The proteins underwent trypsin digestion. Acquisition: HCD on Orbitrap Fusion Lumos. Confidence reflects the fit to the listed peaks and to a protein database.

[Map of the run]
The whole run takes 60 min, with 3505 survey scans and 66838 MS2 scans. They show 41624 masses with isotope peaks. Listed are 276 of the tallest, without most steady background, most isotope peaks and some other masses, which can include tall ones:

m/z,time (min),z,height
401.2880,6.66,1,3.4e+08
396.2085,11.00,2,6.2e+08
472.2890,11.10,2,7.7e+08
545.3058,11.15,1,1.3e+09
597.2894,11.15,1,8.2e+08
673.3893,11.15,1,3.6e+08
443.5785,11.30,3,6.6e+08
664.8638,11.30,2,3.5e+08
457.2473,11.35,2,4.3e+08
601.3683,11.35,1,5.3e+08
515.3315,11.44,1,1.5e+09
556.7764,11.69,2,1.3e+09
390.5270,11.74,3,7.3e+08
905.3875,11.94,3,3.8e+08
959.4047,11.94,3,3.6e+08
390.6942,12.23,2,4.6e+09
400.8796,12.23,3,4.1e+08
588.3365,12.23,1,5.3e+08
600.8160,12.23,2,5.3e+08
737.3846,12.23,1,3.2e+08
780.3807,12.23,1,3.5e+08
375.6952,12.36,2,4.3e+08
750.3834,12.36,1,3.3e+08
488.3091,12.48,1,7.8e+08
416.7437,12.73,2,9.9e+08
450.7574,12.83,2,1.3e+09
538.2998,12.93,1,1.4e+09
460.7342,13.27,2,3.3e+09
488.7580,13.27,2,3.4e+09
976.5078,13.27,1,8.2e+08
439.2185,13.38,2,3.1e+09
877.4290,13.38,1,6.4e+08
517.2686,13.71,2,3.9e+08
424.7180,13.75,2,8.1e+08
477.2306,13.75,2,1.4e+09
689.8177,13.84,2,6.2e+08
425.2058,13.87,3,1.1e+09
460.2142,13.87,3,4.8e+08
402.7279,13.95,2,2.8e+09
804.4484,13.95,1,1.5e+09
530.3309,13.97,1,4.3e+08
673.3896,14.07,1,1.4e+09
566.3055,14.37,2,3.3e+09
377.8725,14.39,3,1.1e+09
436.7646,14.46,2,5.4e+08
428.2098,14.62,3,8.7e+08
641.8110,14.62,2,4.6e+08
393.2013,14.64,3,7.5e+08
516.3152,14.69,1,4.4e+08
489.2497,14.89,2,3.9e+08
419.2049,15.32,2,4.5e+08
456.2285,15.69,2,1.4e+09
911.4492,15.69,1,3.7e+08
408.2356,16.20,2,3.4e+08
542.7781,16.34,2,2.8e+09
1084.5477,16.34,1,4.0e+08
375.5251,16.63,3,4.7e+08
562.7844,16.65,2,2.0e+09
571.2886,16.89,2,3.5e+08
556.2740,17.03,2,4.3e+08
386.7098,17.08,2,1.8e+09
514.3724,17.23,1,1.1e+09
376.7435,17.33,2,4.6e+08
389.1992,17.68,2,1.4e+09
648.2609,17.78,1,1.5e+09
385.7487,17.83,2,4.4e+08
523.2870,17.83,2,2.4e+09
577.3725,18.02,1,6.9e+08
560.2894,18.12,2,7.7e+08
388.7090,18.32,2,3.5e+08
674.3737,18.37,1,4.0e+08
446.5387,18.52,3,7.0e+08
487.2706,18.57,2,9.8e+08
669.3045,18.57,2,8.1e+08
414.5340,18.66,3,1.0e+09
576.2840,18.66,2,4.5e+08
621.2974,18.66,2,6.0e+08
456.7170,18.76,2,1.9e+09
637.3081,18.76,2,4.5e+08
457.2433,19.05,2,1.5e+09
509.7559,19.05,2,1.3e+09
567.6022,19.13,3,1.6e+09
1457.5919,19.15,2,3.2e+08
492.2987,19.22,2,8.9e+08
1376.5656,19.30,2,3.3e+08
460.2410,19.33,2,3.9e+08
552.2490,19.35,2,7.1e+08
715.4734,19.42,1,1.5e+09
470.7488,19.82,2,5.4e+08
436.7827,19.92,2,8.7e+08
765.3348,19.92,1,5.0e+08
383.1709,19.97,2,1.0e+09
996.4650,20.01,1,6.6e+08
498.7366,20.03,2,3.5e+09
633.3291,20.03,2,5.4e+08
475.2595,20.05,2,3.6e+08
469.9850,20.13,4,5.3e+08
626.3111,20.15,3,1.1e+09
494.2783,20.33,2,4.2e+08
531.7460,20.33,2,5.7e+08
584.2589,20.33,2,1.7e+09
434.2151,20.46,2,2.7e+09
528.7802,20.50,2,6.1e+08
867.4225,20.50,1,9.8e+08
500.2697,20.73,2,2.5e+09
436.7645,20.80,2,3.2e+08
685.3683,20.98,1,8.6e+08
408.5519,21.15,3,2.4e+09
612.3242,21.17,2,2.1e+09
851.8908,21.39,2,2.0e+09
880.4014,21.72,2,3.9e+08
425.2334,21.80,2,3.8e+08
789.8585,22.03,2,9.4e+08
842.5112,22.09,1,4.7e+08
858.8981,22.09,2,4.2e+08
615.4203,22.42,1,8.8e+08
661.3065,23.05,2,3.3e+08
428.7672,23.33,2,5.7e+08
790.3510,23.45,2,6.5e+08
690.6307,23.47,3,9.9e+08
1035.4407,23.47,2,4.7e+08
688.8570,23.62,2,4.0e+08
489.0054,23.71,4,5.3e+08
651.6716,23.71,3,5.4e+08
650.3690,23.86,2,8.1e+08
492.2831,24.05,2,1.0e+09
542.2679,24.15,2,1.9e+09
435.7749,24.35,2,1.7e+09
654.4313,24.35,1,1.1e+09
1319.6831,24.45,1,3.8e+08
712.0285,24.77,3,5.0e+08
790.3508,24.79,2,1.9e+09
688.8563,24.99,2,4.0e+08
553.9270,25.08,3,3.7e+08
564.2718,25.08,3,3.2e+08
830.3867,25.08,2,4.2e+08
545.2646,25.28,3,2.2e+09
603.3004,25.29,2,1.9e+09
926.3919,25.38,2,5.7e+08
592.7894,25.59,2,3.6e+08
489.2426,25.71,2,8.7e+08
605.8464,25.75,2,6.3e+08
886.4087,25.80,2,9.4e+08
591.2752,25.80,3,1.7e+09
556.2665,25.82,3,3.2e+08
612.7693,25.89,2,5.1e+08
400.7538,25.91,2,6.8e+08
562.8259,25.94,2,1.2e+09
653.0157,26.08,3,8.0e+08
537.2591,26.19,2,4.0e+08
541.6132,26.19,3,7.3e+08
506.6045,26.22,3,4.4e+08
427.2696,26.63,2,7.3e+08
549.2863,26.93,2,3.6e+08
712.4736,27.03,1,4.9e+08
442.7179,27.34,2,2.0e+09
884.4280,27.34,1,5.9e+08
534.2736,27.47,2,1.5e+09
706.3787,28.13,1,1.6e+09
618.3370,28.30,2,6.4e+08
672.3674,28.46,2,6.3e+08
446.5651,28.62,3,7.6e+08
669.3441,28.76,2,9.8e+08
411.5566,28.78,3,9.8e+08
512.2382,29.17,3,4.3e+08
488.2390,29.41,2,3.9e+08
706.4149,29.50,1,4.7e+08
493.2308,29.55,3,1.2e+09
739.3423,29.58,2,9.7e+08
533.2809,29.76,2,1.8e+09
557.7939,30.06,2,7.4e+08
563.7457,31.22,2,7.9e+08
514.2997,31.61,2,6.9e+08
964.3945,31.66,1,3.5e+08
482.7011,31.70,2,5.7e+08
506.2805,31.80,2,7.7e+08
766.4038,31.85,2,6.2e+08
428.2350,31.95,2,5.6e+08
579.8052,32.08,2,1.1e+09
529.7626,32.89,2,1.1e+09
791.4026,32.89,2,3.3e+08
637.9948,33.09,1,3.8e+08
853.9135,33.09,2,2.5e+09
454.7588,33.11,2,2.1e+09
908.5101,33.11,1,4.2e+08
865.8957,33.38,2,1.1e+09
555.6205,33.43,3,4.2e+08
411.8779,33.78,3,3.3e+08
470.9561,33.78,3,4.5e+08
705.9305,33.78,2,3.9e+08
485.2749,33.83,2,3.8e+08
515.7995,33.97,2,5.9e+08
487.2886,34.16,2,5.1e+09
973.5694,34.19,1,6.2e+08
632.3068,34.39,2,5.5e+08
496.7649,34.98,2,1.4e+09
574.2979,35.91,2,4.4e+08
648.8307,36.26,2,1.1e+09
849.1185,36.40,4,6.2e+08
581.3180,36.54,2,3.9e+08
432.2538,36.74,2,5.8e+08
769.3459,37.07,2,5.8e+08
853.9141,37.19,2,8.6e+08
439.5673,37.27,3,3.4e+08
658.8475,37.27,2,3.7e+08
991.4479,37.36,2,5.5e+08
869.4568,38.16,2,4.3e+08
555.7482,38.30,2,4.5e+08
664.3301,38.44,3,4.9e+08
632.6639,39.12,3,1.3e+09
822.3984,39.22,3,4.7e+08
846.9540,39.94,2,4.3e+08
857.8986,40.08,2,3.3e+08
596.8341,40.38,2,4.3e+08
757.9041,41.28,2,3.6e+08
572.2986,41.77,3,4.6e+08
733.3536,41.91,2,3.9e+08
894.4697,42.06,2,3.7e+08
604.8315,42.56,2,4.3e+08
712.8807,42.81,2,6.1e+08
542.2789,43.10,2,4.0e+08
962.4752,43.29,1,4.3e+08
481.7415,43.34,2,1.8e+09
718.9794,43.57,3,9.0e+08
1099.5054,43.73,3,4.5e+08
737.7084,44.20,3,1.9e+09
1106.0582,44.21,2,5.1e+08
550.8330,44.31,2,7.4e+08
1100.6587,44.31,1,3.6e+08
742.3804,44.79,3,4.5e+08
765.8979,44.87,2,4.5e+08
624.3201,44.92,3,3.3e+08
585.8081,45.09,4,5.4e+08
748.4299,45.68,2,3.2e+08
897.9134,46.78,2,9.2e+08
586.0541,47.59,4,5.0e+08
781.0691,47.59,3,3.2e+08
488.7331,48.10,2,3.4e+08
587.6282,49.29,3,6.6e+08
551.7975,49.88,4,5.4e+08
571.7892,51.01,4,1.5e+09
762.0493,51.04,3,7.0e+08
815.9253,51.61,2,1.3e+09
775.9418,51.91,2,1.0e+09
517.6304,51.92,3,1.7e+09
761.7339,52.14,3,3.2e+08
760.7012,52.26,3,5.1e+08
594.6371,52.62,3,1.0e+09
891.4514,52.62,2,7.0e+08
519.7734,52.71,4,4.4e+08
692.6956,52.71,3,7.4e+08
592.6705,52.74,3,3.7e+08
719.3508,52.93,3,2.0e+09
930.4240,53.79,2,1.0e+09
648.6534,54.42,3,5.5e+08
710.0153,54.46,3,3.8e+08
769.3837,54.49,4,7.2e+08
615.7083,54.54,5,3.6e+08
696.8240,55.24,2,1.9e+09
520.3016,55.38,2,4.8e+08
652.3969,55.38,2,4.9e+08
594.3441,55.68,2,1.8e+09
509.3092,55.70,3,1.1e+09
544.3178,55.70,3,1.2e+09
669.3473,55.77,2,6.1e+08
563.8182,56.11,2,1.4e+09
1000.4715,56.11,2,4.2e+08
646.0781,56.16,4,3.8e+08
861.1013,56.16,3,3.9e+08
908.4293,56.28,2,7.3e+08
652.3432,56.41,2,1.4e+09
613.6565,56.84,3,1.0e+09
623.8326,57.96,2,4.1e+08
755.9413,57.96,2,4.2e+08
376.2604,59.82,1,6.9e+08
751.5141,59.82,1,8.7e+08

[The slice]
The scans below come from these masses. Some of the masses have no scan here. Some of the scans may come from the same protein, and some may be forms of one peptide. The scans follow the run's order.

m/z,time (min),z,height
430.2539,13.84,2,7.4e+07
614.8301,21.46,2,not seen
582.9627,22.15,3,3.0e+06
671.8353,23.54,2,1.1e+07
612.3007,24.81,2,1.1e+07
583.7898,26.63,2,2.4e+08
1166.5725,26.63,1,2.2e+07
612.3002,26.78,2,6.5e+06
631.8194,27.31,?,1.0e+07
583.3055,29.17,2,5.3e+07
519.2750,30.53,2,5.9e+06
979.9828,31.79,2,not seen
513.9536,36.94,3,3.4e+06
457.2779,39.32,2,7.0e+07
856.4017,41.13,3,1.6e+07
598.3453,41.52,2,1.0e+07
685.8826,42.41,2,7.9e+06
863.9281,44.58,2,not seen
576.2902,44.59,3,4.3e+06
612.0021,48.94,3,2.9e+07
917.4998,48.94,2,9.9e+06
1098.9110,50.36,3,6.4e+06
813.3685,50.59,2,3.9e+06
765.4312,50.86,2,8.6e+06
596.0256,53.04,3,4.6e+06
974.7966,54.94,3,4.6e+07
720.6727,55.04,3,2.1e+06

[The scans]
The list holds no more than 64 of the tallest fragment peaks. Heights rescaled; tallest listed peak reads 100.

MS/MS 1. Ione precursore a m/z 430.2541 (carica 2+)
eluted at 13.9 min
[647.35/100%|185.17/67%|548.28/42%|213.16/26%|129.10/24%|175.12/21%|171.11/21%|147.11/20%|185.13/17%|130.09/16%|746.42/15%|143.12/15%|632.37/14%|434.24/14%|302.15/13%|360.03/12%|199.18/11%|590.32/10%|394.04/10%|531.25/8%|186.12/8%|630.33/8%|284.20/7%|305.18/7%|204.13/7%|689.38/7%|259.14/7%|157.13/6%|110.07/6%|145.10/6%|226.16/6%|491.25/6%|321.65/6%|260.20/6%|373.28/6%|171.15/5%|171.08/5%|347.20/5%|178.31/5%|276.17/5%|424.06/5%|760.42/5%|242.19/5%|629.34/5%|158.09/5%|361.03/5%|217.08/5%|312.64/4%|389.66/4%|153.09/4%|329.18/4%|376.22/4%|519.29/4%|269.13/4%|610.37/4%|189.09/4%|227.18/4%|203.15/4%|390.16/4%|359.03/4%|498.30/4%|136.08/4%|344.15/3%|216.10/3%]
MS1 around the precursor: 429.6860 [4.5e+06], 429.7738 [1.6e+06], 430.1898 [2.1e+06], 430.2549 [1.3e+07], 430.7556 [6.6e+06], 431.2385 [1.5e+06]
First choice: LVVNSATR
Probability correct: 99%
Marked peaks: 175.12 is y1, 276.17 is y2, 347.20 is y3, 434.24 is y4, 548.28 is y5, 647.35 is y6, 746.42 is y7, 213.16 is b2, 158.09 is y1-NH3, 259.14 is y2-NH3, 531.25 is y5-NH3, 629.34 is y6-H2O, 630.33 is y6-NH3, 185.17 is a2

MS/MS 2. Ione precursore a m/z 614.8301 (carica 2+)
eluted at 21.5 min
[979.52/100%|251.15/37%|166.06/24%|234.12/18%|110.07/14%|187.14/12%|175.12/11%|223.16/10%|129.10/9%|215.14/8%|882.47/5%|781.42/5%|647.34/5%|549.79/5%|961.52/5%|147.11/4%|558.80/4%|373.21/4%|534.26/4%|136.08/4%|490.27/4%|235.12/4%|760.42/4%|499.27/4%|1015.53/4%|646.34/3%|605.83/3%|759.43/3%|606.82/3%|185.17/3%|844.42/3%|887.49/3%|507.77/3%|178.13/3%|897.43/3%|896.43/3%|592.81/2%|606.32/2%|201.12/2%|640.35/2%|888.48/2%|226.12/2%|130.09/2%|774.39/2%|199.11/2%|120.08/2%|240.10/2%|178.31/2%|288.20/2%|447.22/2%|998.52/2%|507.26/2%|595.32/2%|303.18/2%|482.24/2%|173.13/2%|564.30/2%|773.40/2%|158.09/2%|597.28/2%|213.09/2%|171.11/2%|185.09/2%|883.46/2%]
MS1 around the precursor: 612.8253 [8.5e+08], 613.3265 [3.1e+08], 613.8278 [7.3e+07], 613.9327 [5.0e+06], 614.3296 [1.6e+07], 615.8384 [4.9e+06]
First choice: SEKVIHSNTGR isolated at M+1
Probability correct: 25%
Lower-ranked matches: something else [75%]
Marked peaks: 175.12 is y1, 447.22 is y4, 534.26 is y5, 883.46 is y8, 781.42 is b7, 158.09 is y1-NH3, 110.07 is Imm-H

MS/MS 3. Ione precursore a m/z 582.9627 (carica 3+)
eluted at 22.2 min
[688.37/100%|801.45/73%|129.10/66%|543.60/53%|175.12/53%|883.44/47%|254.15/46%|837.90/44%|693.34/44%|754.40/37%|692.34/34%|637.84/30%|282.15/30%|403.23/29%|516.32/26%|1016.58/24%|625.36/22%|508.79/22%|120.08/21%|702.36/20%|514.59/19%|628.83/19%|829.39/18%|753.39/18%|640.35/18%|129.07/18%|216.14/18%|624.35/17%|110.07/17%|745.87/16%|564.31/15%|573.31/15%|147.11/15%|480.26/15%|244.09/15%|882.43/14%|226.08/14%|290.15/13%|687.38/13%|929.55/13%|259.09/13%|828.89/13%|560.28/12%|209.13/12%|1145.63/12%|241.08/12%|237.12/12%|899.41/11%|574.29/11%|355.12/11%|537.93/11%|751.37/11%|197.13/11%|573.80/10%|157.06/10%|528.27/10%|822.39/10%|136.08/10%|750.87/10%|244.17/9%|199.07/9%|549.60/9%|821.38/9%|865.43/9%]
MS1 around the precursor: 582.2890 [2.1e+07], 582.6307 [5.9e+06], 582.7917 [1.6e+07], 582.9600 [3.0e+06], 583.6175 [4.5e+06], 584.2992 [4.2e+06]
First choice: RGGKPPANFEPDSAFR isolated at M+1
Probability correct: 55%
Lower-ranked matches: RGGKPPAN[Deamidated]FEPDSAFR [5%]; something else [40%]
Marked peaks, assuming the first: 175.12 is y1, 480.26 is y4, 692.34 is y6, 821.38 is y7, 120.08 is Imm-F, 693.34 is y6 13C, 822.39 is y7 13C

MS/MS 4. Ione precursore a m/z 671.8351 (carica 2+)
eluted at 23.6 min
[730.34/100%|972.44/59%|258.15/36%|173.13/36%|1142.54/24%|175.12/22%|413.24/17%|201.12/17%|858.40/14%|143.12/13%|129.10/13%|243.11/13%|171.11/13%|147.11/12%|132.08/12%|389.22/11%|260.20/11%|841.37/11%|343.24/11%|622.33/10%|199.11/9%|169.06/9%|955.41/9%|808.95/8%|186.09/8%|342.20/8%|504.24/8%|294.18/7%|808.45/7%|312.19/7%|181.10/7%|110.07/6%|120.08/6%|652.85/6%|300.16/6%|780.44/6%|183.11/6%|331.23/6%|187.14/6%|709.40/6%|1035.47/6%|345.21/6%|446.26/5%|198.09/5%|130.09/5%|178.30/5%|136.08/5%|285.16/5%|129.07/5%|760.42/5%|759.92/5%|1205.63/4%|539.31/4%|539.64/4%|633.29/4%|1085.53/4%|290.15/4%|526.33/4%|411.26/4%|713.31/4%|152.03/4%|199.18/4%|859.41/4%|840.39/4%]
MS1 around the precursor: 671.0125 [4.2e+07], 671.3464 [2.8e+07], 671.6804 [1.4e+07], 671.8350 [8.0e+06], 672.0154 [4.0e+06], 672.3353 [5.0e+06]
First choice: SLGINQPEDVDR
Probability correct: 99%
Marked peaks: 175.12 is y1, 290.15 is y2, 389.22 is y3, 504.24 is y4, 633.29 is y5, 730.34 is y6, 858.40 is y7, 972.44 is y8, 1085.53 is y9, 1142.54 is y10, 201.12 is b2, 258.15 is b3, 713.31 is y6-NH3, 840.39 is y7-H2O, 841.37 is y7-NH3, 955.41 is y8-NH3, 183.11 is b2-H2O, 173.13 is a2, 143.12 is internal-LG-CO, 171.11 is internal-LG, 243.11 is internal-NQ, 285.16 is internal-GIN

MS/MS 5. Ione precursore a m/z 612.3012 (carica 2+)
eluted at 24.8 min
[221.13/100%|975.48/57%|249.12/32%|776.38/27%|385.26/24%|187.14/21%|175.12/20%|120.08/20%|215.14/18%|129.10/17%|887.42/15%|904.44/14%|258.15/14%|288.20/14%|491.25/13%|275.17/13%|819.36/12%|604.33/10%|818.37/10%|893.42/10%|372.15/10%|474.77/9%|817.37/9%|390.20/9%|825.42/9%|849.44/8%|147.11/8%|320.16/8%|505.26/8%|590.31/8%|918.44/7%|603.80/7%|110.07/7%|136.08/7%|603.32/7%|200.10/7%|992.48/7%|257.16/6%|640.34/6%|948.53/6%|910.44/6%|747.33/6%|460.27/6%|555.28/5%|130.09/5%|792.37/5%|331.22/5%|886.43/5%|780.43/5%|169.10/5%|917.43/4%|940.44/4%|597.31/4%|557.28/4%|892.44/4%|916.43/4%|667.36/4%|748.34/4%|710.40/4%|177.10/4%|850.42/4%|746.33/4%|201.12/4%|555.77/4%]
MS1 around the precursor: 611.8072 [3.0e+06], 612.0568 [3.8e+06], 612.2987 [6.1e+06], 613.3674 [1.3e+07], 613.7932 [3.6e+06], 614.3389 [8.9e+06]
First choice: TFAQD[Carbamidomethyl]LTDQK
Probability correct: 90%
Marked peaks: 147.11 is y1, 275.17 is y2, 390.20 is y3, 491.25 is y4, 604.33 is y5, 776.38 is y6, 904.44 is y7, 975.48 is y8, 249.12 is b2, 320.16 is b3, 129.10 is y1-H2O, 130.09 is y1-NH3, 257.16 is y2-H2O, 258.15 is y2-NH3, 886.43 is y7-H2O, 887.42 is y7-NH3, 221.13 is a2, 187.14 is internal-LT-CO, 200.10 is internal-AQ, 215.14 is internal-LT, 372.15 is internal-AQD[Carbamidomethyl], 120.08 is Imm-F

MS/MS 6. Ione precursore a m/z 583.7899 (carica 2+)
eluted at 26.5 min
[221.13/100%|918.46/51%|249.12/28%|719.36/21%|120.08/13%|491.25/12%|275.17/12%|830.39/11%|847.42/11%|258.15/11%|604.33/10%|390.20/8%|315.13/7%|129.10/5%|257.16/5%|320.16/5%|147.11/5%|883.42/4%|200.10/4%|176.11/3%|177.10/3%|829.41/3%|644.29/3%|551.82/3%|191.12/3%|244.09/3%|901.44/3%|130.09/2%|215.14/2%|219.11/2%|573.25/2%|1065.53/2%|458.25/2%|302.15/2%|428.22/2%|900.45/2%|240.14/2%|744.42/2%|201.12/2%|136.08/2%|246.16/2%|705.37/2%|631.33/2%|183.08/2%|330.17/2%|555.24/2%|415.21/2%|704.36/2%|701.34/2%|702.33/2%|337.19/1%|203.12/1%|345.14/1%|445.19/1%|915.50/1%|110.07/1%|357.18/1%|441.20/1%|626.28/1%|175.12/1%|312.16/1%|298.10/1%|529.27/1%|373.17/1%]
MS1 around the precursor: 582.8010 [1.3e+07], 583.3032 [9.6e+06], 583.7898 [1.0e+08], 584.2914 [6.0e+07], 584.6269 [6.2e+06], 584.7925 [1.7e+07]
Against scan 5, this peptide measures about 57.02 Da lighter. Shared peaks include that scan's b2, b3, y1, y2, y3, y4 and y5. Shifted by that mass: that scan's y6 to 719.36, y7 to 847.42, y8 to 918.46.
First choice: TFAQDLTDQK
Probability correct: 99%
Marked peaks: 147.11 is y1, 275.17 is y2, 390.20 is y3, 491.25 is y4, 604.33 is y5, 719.36 is y6, 847.42 is y7, 918.46 is y8, 1065.53 is y9, 249.12 is b2, 320.16 is b3, 129.10 is y1-H2O, 130.09 is y1-NH3, 257.16 is y2-H2O, 258.15 is y2-NH3, 373.17 is y3-NH3, 702.33 is y6-NH3, 829.41 is y7-H2O, 830.39 is y7-NH3, 415.21 is y7-H2O++, 900.45 is y8-H2O, 901.44 is y8-NH3, 302.15 is b3-H2O, 221.13 is a2, 191.12 is internal-FA-CO, 200.10 is internal-AQ, 215.14 is internal-LT, 219.11 is internal-FA, 244.09 is internal-QD, 312.16 is internal-DLT-H2O, 315.13 is internal-AQD, 330.17 is internal-DLT, 345.14 is internal-TDQ, 357.18 is internal-QDL, 428.22 is internal-AQDL, 445.19 is internal-DLTD, 120.08 is Imm-F

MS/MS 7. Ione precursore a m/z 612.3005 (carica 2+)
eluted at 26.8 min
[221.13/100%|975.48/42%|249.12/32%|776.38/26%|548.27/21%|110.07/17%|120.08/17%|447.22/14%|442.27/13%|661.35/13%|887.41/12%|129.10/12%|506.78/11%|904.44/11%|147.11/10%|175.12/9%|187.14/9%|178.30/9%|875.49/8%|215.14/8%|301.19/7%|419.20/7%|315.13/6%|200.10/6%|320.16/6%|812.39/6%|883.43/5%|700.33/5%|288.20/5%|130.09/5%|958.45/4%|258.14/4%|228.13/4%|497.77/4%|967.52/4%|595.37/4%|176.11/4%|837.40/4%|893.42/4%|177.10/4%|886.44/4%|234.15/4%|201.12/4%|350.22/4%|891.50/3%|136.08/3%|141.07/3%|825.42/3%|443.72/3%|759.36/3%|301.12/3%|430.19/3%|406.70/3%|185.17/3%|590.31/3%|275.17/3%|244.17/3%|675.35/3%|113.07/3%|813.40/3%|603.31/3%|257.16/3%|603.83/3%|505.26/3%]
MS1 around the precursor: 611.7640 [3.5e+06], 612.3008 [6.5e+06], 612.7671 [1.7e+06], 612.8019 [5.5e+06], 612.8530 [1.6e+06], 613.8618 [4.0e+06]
Same precursor as scan 5, but 2 min later. A modification may sit on another residue here, which would move the fragments between the two sites. Shared peaks include scan 5's b2, b3, y1, y2, y6, y7 and y8.
First choice: TFAQDLTD[Carbamidomethyl]QK
Probability correct: 90%
Marked peaks: 147.11 is y1, 275.17 is y2, 447.22 is y3, 548.27 is y4, 661.35 is y5, 776.38 is y6, 904.44 is y7, 975.48 is y8, 249.12 is b2, 320.16 is b3, 129.10 is y1-H2O, 130.09 is y1-NH3, 257.16 is y2-H2O, 258.14 is y2-NH3, 430.19 is y3-NH3, 887.41 is y7-NH3, 443.72 is y7-H2O++, 958.45 is y8-NH3, 759.36 is b7-H2O, 221.13 is a2, 187.14 is internal-LT-CO, 200.10 is internal-AQ, 215.14 is internal-LT, 301.12 is internal-D[Carbamidomethyl]Q, 315.13 is internal-AQD, 120.08 is Imm-F

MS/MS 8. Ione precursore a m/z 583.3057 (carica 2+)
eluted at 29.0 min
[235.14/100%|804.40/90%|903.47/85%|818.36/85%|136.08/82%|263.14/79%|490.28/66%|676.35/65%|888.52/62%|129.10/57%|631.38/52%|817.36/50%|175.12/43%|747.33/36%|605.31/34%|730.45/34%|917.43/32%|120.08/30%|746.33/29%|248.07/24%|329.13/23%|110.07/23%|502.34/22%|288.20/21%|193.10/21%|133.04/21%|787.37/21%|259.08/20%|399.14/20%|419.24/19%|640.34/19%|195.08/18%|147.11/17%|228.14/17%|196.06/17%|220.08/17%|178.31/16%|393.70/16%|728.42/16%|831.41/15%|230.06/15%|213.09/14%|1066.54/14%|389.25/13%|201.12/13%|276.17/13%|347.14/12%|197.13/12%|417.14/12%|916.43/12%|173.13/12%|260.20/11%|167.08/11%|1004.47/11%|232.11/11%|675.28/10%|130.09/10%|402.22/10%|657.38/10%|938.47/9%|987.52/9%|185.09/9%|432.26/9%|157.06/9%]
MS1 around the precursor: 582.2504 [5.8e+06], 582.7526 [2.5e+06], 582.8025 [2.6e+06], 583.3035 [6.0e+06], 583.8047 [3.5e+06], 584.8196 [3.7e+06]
First choice: VYVQADAPFR
Probability correct: 99%
Marked peaks: 175.12 is y1, 419.24 is y3, 490.28 is y4, 605.31 is y5, 676.35 is y6, 804.40 is y7, 903.47 is y8, 1066.54 is y9, 263.14 is b2, 402.22 is y3-NH3, 787.37 is y7-NH3, 393.70 is y7-H2O++, 235.14 is a2, 228.14 is internal-VQ, 120.08 is Imm-F, 136.08 is Imm-Y

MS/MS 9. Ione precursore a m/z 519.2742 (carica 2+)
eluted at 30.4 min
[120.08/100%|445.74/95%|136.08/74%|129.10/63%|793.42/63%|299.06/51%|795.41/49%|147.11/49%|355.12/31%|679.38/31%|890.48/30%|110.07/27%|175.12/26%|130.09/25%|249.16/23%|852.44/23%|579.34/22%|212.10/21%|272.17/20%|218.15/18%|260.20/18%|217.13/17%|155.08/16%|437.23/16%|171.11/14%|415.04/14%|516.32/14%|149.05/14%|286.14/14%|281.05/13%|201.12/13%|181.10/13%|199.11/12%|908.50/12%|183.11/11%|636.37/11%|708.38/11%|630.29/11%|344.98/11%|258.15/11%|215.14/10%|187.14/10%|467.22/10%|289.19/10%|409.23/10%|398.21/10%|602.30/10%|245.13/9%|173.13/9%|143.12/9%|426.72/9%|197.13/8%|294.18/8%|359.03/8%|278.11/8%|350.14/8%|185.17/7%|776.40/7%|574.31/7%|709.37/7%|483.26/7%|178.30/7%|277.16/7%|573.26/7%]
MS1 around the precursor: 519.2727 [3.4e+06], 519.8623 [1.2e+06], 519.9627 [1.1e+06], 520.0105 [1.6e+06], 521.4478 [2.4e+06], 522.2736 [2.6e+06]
First choice: FPNYNLAAK
Probability correct: 99%
Marked peaks: 147.11 is y1, 218.15 is y2, 289.19 is y3, 516.32 is y5, 679.38 is y6, 793.42 is y7, 890.48 is y8, 445.74 is y8++, 245.13 is b2, 129.10 is y1-H2O, 130.09 is y1-NH3, 201.12 is y2-NH3, 776.40 is y7-NH3, 437.23 is y8-NH3++, 217.13 is a2, 212.10 is internal-PN, 278.11 is internal-NY, 602.30 is internal-PNYNL, 120.08 is Imm-F, 136.08 is Imm-Y

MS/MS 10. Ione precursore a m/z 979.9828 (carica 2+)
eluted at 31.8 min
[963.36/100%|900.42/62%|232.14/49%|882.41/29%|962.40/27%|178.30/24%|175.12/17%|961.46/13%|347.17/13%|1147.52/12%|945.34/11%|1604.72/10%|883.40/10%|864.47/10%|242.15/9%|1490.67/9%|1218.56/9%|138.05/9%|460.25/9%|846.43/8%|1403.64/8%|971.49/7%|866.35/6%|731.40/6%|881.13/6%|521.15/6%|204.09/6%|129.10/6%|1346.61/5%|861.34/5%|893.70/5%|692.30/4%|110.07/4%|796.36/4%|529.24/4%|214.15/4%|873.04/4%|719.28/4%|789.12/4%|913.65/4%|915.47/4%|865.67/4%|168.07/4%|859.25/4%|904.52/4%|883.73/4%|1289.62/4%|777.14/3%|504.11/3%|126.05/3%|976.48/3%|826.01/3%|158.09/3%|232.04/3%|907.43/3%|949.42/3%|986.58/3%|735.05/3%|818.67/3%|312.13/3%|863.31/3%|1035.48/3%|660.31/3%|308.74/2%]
First choice: AGLINSGGAAGEN[Deamidated]DLQESVR
Probability correct: 99%
Marked peaks: 175.12 is y1, 731.40 is y6, 846.43 is y7, 961.46 is y8, 1147.52 is y10, 1218.56 is y11, 1346.61 is y13, 1403.64 is y14, 1490.67 is y15, 1604.72 is y16, 242.15 is b3, 158.09 is y1-NH3, 907.43 is y18-NH3++, 214.15 is a3

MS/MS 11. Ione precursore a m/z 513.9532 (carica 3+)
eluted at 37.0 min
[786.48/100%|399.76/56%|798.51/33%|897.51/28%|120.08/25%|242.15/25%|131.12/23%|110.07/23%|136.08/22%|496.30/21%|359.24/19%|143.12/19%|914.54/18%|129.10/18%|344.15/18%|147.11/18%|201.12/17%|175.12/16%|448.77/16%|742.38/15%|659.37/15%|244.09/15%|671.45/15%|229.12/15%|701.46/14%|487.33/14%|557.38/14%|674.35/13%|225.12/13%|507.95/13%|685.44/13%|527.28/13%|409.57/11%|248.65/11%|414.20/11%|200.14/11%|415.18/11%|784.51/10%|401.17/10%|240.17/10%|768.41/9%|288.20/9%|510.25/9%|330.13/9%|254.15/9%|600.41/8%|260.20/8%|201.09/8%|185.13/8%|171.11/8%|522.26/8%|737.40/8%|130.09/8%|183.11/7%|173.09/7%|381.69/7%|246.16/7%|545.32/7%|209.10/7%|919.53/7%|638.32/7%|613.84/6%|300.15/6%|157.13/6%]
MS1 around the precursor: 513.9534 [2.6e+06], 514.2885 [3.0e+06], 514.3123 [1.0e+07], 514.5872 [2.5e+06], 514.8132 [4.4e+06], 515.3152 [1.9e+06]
First choice: EAIHAVFLYHAIR
Probability correct: 99%
Marked peaks: 175.12 is y1, 288.20 is y2, 359.24 is y3, 496.30 is y4, 248.65 is y4++, 659.37 is y5, 919.53 is y7, 545.32 is y9++, 613.84 is y10++, 409.57 is y10+++, 201.09 is b2, 768.41 is b7, 173.09 is a2, 507.95 is precursor-H2O+++, 110.07 is Imm-H, 120.08 is Imm-F, 136.08 is Imm-Y
Further peaks fit a co-eluting peptide: LQDAINILK/2 at m/z 514.31, with 147.11 is y1, 242.15 is b2, 260.20 is y2, 487.33 is y4, 600.41 is y5, 671.45 is y6, 786.48 is y7, 914.54 is y8

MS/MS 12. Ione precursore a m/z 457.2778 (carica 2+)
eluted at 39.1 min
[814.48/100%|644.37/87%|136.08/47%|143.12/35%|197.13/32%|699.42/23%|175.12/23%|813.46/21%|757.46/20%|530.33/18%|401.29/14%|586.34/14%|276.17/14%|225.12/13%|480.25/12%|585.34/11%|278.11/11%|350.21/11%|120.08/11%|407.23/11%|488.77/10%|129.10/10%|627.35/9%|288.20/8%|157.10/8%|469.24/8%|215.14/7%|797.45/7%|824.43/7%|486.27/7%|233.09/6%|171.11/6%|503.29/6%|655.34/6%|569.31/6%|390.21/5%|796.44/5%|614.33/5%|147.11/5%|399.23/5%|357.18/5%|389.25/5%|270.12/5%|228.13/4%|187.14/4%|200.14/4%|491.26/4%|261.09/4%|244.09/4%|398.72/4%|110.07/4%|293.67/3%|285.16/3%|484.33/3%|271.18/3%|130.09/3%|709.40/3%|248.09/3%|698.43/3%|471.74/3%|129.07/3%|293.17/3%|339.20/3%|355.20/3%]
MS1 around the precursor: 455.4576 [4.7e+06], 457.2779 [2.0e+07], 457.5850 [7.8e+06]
First choice: VGINELLR
Probability correct: 99%
Marked peaks: 175.12 is y1, 288.20 is y2, 401.29 is y3, 530.33 is y4, 644.37 is y5, 757.46 is y6, 814.48 is y7, 157.10 is b2, 271.18 is y2-NH3, 627.35 is y5-NH3, 797.45 is y7-NH3, 399.23 is y7-NH3++, 129.10 is a2, 143.12 is internal-GI-CO, 171.11 is internal-GI, 200.14 is internal-IN-CO, 228.13 is internal-IN, 244.09 is internal-NE, 285.16 is internal-GIN, 357.18 is internal-INE

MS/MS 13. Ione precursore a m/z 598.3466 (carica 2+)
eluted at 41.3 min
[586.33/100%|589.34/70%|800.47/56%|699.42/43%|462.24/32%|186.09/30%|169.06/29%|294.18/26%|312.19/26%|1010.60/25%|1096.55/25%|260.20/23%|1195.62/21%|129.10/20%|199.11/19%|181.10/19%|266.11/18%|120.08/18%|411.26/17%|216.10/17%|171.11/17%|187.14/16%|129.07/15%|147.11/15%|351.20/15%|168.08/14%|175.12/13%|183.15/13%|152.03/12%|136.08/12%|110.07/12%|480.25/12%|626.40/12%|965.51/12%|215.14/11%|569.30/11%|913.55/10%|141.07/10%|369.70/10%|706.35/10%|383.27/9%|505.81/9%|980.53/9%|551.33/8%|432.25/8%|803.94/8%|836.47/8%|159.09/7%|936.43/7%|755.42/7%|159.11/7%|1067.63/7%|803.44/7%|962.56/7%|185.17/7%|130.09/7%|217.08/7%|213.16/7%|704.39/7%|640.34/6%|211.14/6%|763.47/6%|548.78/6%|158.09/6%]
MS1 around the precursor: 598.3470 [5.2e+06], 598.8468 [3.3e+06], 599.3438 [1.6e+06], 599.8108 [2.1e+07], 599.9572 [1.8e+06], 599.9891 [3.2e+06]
First choice: QGPLTLPNLSR
Probability correct: 99%
Marked peaks: 175.12 is y1, 586.33 is y5, 699.42 is y6, 800.47 is y7, 913.55 is y8, 1010.60 is y9, 505.81 is y9++, 1067.63 is y10, 186.09 is b2, 569.30 is y5-NH3, 168.08 is b2-H2O, 169.06 is b2-NH3, 266.11 is b3-NH3, 480.25 is b5-NH3, 803.44 is b8-H2O, 158.09 is a2, 589.34 is precursor-H2O++, 183.15 is internal-PL-CO, 187.14 is internal-LT-CO, 211.14 is internal-PL, 215.14 is internal-LT, 294.18 is internal-PLT-H2O, 312.19 is internal-PLT

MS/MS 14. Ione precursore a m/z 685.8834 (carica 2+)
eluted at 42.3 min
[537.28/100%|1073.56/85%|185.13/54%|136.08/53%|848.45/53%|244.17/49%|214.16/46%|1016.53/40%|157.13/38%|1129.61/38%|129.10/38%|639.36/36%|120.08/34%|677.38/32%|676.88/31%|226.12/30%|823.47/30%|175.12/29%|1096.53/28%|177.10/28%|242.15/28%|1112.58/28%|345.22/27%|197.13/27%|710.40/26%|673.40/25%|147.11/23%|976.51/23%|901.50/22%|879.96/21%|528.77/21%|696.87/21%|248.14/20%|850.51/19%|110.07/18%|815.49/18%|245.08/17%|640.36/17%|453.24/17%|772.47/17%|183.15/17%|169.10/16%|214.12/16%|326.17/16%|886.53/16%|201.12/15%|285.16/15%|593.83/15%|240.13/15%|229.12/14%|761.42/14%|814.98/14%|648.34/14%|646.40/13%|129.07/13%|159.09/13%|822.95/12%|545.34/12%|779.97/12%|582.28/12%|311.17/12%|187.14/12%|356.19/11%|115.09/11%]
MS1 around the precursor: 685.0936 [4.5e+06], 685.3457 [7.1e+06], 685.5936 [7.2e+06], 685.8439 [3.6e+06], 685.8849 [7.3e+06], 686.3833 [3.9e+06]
First choice: QLLDEVQSITPK
Probability correct: 99%
Marked peaks: 147.11 is y1, 244.17 is y2, 345.22 is y3, 545.34 is y5, 673.40 is y6, 772.47 is y7, 901.50 is y8, 1016.53 is y9, 1129.61 is y10, 242.15 is b2, 129.10 is y1-H2O, 1112.58 is y10-NH3, 453.24 is b4-NH3, 582.28 is b5-NH3, 214.16 is a2, 676.88 is precursor-H2O++, 677.38 is precursor-H2O++ 13C

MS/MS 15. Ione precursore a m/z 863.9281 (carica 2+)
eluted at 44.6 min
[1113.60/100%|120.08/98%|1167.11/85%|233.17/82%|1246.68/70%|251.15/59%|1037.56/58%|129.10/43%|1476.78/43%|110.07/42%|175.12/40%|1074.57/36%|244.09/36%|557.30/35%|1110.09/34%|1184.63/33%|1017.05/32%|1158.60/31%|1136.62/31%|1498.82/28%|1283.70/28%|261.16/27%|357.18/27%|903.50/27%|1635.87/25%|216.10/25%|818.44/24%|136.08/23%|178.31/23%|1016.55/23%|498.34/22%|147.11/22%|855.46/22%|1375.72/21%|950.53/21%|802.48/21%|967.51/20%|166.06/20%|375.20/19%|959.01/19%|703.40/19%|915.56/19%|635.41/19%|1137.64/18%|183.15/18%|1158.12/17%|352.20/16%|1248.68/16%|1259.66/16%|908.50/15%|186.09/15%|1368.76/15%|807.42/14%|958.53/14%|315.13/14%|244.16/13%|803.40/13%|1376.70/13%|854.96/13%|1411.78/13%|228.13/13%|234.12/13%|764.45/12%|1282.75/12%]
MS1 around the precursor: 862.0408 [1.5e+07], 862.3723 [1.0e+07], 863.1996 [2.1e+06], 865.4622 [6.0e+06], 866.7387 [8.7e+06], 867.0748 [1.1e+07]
First choice: EDAQFVSWEHPIIR
Probability correct: 90%
Marked peaks: 175.12 is y1, 498.34 is y4, 635.41 is y5, 764.45 is y6, 950.53 is y7, 1037.56 is y8, 1136.62 is y9, 1283.70 is y10, 315.13 is internal-DAQ, 375.20 is internal-QFV, 110.07 is Imm-H, 120.08 is Imm-F

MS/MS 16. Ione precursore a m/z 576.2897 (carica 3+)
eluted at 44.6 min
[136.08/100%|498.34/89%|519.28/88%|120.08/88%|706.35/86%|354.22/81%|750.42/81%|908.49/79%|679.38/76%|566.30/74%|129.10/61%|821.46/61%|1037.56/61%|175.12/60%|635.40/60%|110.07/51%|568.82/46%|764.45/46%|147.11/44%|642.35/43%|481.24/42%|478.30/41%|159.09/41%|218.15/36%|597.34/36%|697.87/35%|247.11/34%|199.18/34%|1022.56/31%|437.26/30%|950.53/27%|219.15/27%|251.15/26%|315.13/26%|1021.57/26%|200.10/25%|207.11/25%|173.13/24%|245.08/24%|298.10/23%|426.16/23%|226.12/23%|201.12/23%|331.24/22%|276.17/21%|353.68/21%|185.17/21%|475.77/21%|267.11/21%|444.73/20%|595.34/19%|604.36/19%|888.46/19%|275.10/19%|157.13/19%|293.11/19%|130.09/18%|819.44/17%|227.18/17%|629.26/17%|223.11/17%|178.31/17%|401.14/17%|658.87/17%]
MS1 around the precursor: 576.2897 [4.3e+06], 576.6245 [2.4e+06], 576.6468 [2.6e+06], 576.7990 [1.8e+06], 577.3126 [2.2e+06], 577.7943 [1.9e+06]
Same neutral mass as scan 15, at another charge and at about the same time. The peaks in common include scan 15's y1, y4, y5, y6, y7 and y8.
First choice: EDAQFVSWEHPIIR
Probability correct: 99%
Marked peaks: 175.12 is y1, 498.34 is y4, 635.40 is y5, 764.45 is y6, 950.53 is y7, 475.77 is y7++, 1037.56 is y8, 519.28 is y8++, 568.82 is y9++, 642.35 is y10++, 245.08 is b2, 697.87 is y11-NH3++, 298.10 is b3-H2O, 426.16 is b4-H2O, 315.13 is internal-DAQ, 110.07 is Imm-H, 120.08 is Imm-F, 159.09 is Imm-W

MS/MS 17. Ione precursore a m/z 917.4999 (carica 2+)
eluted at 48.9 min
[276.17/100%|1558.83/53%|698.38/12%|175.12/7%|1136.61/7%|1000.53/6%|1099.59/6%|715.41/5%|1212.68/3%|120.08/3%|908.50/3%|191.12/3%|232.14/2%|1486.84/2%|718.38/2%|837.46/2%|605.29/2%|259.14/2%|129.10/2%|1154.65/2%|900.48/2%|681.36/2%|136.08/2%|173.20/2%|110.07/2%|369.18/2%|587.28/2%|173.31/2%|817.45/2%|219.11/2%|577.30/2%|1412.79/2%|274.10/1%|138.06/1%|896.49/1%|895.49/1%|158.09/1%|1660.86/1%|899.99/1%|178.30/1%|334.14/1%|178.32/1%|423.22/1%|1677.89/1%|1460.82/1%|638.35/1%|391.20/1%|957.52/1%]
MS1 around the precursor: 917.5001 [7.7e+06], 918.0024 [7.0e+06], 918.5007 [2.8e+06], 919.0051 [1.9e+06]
First choice: AFGESLLVYRPPIDTR
Probability correct: 99%
Marked peaks: 175.12 is y1, 276.17 is y2, 391.20 is y3, 698.38 is y6, 715.41 is y12++, 219.11 is b2, 605.29 is b6, 718.38 is b7, 817.45 is b8, 1136.61 is b10, 1558.83 is b14, 158.09 is y1-NH3, 259.14 is y2-NH3, 681.36 is y6-NH3, 837.46 is y7-NH3, 1000.53 is y8-NH3, 1099.59 is y9-NH3, 1212.68 is y10-NH3, 1412.79 is y12-NH3, 587.28 is b6-H2O, 191.12 is a2, 577.30 is a6, 908.50 is precursor-H2O++, 274.10 is internal-GES, 334.14 is internal-FGE, 423.22 is internal-PPID, 120.08 is Imm-F, 136.08 is Imm-Y

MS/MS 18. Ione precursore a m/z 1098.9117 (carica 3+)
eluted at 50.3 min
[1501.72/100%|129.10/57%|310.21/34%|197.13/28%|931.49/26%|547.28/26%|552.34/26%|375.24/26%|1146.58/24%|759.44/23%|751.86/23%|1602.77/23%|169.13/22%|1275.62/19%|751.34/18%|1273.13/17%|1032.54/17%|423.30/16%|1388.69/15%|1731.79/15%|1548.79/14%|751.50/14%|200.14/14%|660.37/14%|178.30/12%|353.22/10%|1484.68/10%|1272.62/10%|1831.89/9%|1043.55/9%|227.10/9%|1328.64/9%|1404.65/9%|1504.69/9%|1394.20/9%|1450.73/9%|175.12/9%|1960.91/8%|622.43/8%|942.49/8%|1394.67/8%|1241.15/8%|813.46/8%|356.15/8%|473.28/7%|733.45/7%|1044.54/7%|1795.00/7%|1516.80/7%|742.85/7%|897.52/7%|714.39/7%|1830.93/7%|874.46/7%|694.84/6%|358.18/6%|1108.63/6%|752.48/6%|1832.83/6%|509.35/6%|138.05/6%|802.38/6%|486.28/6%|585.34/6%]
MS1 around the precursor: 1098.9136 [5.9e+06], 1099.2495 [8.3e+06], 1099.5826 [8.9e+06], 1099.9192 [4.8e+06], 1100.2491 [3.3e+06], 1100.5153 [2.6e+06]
First choice: AKPVLLEPIM[Oxidation]KVEVETPEENTGDVIGDLSR
Probability correct: 98%
Marked peaks: 175.12 is y1, 375.24 is y3, 547.28 is y5, 660.37 is y6, 759.44 is y7, 874.46 is y8, 931.49 is y9, 1032.54 is y10, 1146.58 is y11, 1275.62 is y12, 1404.65 is y13, 1501.72 is y14, 1602.77 is y15, 1731.79 is y16, 1272.62 is y23++, 200.14 is b2, 509.35 is b5, 622.43 is b6, 1108.63 is b10, 897.52 is b16++, 1484.68 is y14-NH3, 742.85 is y14-NH3++, 1328.64 is y24-NH3++, 169.13 is internal-PV-CO, 197.13 is internal-PV, 227.10 is internal-EP, 310.21 is internal-PVL, 356.15 is internal-PEE, 358.18 is internal-PIM[Oxidation], 423.30 is internal-PVLL, 486.28 is internal-PIM[Oxidation]K, 552.34 is internal-PVLLE, 714.39 is internal-PIM[Oxidation]KVE, 1273.13 is y23++ 13C

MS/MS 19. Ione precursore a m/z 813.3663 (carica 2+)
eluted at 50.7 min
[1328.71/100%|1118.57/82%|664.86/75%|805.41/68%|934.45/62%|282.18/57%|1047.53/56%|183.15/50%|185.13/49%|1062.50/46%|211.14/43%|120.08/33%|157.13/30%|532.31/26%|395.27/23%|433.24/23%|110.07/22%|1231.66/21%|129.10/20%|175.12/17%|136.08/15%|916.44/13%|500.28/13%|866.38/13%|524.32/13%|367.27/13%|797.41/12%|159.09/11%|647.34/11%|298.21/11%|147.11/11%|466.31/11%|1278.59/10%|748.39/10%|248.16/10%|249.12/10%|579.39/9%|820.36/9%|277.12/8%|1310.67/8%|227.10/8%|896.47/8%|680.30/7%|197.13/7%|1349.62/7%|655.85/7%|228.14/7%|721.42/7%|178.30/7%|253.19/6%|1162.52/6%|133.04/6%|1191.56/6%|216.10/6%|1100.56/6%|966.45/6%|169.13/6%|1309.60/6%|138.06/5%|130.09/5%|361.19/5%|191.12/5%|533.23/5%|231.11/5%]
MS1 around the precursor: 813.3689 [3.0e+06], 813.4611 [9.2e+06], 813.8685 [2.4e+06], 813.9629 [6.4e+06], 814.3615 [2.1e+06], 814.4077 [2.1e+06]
First choice: EFASEPVWFGDADR
Probability correct: 90%
Marked peaks: 175.12 is y1, 533.23 is y5, 680.30 is y6, 866.38 is y7, 1062.50 is y9, 1191.56 is y10, 1278.59 is y11, 1349.62 is y12, 277.12 is b2, 249.12 is a2, 120.08 is Imm-F, 159.09 is Imm-W
Further peaks fit a co-eluting peptide: ALIPLALEGTDVGQTK/2 at m/z 813.46, with 147.11 is y1, 185.13 is b2, 248.16 is y2, 298.21 is b3, 395.27 is b4, 433.24 is y4, 532.31 is y5, 579.39 is b6, 647.34 is y6, 748.39 is y7, 805.41 is y8, 934.45 is y9, 1047.53 is y10, 1118.57 is y11, 1231.66 is y12, 1328.71 is y13

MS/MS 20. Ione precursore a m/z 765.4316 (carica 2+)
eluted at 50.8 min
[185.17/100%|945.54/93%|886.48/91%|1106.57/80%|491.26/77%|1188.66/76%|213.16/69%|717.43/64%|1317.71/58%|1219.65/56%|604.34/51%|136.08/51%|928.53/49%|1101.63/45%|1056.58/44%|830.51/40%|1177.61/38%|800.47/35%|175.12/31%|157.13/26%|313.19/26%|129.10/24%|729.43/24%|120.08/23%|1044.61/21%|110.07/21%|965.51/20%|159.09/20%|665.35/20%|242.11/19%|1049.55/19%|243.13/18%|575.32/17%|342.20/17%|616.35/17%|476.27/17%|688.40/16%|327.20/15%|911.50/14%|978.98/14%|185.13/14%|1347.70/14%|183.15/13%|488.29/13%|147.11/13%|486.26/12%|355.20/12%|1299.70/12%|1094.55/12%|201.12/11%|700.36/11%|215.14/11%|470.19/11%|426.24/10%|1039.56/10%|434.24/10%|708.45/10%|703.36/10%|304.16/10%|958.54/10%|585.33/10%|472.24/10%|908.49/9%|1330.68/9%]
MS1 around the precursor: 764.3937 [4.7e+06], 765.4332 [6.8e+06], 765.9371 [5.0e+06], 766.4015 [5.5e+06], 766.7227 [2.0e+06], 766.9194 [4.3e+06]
First choice: not identified

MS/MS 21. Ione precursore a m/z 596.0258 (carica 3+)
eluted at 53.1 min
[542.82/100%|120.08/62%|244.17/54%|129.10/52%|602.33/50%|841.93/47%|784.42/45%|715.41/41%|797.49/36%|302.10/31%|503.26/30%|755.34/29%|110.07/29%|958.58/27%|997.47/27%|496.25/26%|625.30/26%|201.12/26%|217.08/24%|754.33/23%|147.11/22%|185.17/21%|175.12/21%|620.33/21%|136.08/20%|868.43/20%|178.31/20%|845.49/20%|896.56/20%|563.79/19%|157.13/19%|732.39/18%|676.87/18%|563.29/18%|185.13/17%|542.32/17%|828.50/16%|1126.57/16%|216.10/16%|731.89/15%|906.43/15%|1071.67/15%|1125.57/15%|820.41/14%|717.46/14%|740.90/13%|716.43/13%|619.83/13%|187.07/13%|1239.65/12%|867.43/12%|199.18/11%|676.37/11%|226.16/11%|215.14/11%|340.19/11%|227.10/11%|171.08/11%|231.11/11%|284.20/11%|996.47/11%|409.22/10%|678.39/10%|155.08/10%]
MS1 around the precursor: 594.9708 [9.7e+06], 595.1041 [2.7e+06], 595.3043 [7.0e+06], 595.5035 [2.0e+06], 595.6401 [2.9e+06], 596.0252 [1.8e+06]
First choice: KVLFTQAGLLLVEQAR
Probability correct: 90%
Marked peaks: 175.12 is y1, 503.26 is y4, 602.33 is y5, 715.41 is y6, 828.50 is y7, 845.49 is b8, 958.58 is b9, 1071.67 is b10, 120.08 is Imm-F
Further peaks fit a co-eluting peptide: TDSQILKELEESSFR/3 at m/z 594.64, with 217.08 is b2, 409.22 is y3, 496.25 is y4, 625.30 is y5, 867.43 is y7, 996.47 is y8

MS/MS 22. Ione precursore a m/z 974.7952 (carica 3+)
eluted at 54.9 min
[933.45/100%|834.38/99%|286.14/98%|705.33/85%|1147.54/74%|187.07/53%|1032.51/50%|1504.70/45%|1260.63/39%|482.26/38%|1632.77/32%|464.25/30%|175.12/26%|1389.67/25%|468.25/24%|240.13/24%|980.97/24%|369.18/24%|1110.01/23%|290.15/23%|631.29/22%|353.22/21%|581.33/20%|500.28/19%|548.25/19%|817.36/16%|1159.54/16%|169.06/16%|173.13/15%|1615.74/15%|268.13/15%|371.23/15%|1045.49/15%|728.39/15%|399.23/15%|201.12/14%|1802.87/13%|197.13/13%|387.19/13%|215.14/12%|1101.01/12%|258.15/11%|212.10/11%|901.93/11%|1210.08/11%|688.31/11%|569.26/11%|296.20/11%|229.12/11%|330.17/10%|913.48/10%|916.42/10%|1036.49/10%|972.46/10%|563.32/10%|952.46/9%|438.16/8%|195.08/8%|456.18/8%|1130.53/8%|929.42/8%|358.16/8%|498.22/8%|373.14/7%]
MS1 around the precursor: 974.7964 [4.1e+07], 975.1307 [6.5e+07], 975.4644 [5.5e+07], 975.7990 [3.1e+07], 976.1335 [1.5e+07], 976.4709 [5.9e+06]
First choice: no reliable match

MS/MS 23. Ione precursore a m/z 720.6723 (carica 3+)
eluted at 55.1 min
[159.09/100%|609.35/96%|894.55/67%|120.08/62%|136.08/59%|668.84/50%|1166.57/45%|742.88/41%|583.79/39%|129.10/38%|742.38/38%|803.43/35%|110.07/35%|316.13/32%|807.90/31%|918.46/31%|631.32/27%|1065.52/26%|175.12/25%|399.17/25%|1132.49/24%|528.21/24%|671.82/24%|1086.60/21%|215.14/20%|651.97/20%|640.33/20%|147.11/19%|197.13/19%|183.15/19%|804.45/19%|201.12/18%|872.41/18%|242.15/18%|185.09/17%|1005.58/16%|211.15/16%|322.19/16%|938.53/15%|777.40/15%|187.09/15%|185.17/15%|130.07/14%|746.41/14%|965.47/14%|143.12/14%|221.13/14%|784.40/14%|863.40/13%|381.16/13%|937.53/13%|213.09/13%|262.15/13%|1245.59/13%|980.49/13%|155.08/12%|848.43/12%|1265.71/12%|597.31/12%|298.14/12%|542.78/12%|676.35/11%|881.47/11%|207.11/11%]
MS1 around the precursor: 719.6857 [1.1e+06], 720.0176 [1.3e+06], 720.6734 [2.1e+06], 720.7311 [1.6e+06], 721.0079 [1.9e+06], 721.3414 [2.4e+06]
First choice: ETWEMFGITFDGHPHLSR
Probability correct: 99%
Marked peaks: 175.12 is y1, 262.15 is y2, 609.35 is y5, 746.41 is y6, 803.43 is y7, 918.46 is y8, 1065.52 is y9, 1166.57 is y10, 583.79 is y10++, 640.33 is y11++, 668.84 is y12++, 742.38 is y13++, 807.90 is y14++, 872.41 is y15++, 965.47 is y16++, 631.32 is y11-H2O++, 863.40 is y15-H2O++, 213.09 is b2-H2O, 399.17 is b3-H2O, 528.21 is b4-H2O, 197.13 is internal-IT-H2O, 201.12 is internal-LS, 215.14 is internal-IT, 316.13 is internal-WE, 110.07 is Imm-H, 120.08 is Imm-F, 159.09 is Imm-W, 742.88 is y13++ 13C

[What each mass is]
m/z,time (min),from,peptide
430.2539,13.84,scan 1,LVVNSATR
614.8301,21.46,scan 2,SEKVIHSNTGR isolated at M+1 (only a guess)
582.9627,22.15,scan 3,RGGKPPANFEPDSAFR isolated at M+1 (uncertain)
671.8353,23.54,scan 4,SLGINQPEDVDR
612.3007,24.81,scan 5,TFAQD[Carbamidomethyl]LTDQK
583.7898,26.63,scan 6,TFAQDLTDQK
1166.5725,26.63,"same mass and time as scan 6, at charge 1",TFAQDLTDQK
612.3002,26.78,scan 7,TFAQDLTD[Carbamidomethyl]QK
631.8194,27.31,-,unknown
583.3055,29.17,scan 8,VYVQADAPFR
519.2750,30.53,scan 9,FPNYNLAAK
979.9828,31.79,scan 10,AGLINSGGAAGEN[Deamidated]DLQESVR
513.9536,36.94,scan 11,EAIHAVFLYHAIR
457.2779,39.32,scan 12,VGINELLR
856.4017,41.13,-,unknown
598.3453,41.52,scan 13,QGPLTLPNLSR
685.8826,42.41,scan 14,QLLDEVQSITPK
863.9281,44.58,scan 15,EDAQFVSWEHPIIR
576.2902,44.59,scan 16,EDAQFVSWEHPIIR
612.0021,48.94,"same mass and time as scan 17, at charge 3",AFGESLLVYRPPIDTR
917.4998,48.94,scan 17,AFGESLLVYRPPIDTR
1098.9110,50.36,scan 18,AKPVLLEPIM[Oxidation]KVEVETPEENTGDVIGDLSR
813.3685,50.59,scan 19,EFASEPVWFGDADR
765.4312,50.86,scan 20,unknown
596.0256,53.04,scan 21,KVLFTQAGLLLVEQAR
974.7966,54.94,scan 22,unknown
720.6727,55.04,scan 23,ETWEMFGITFDGHPHLSR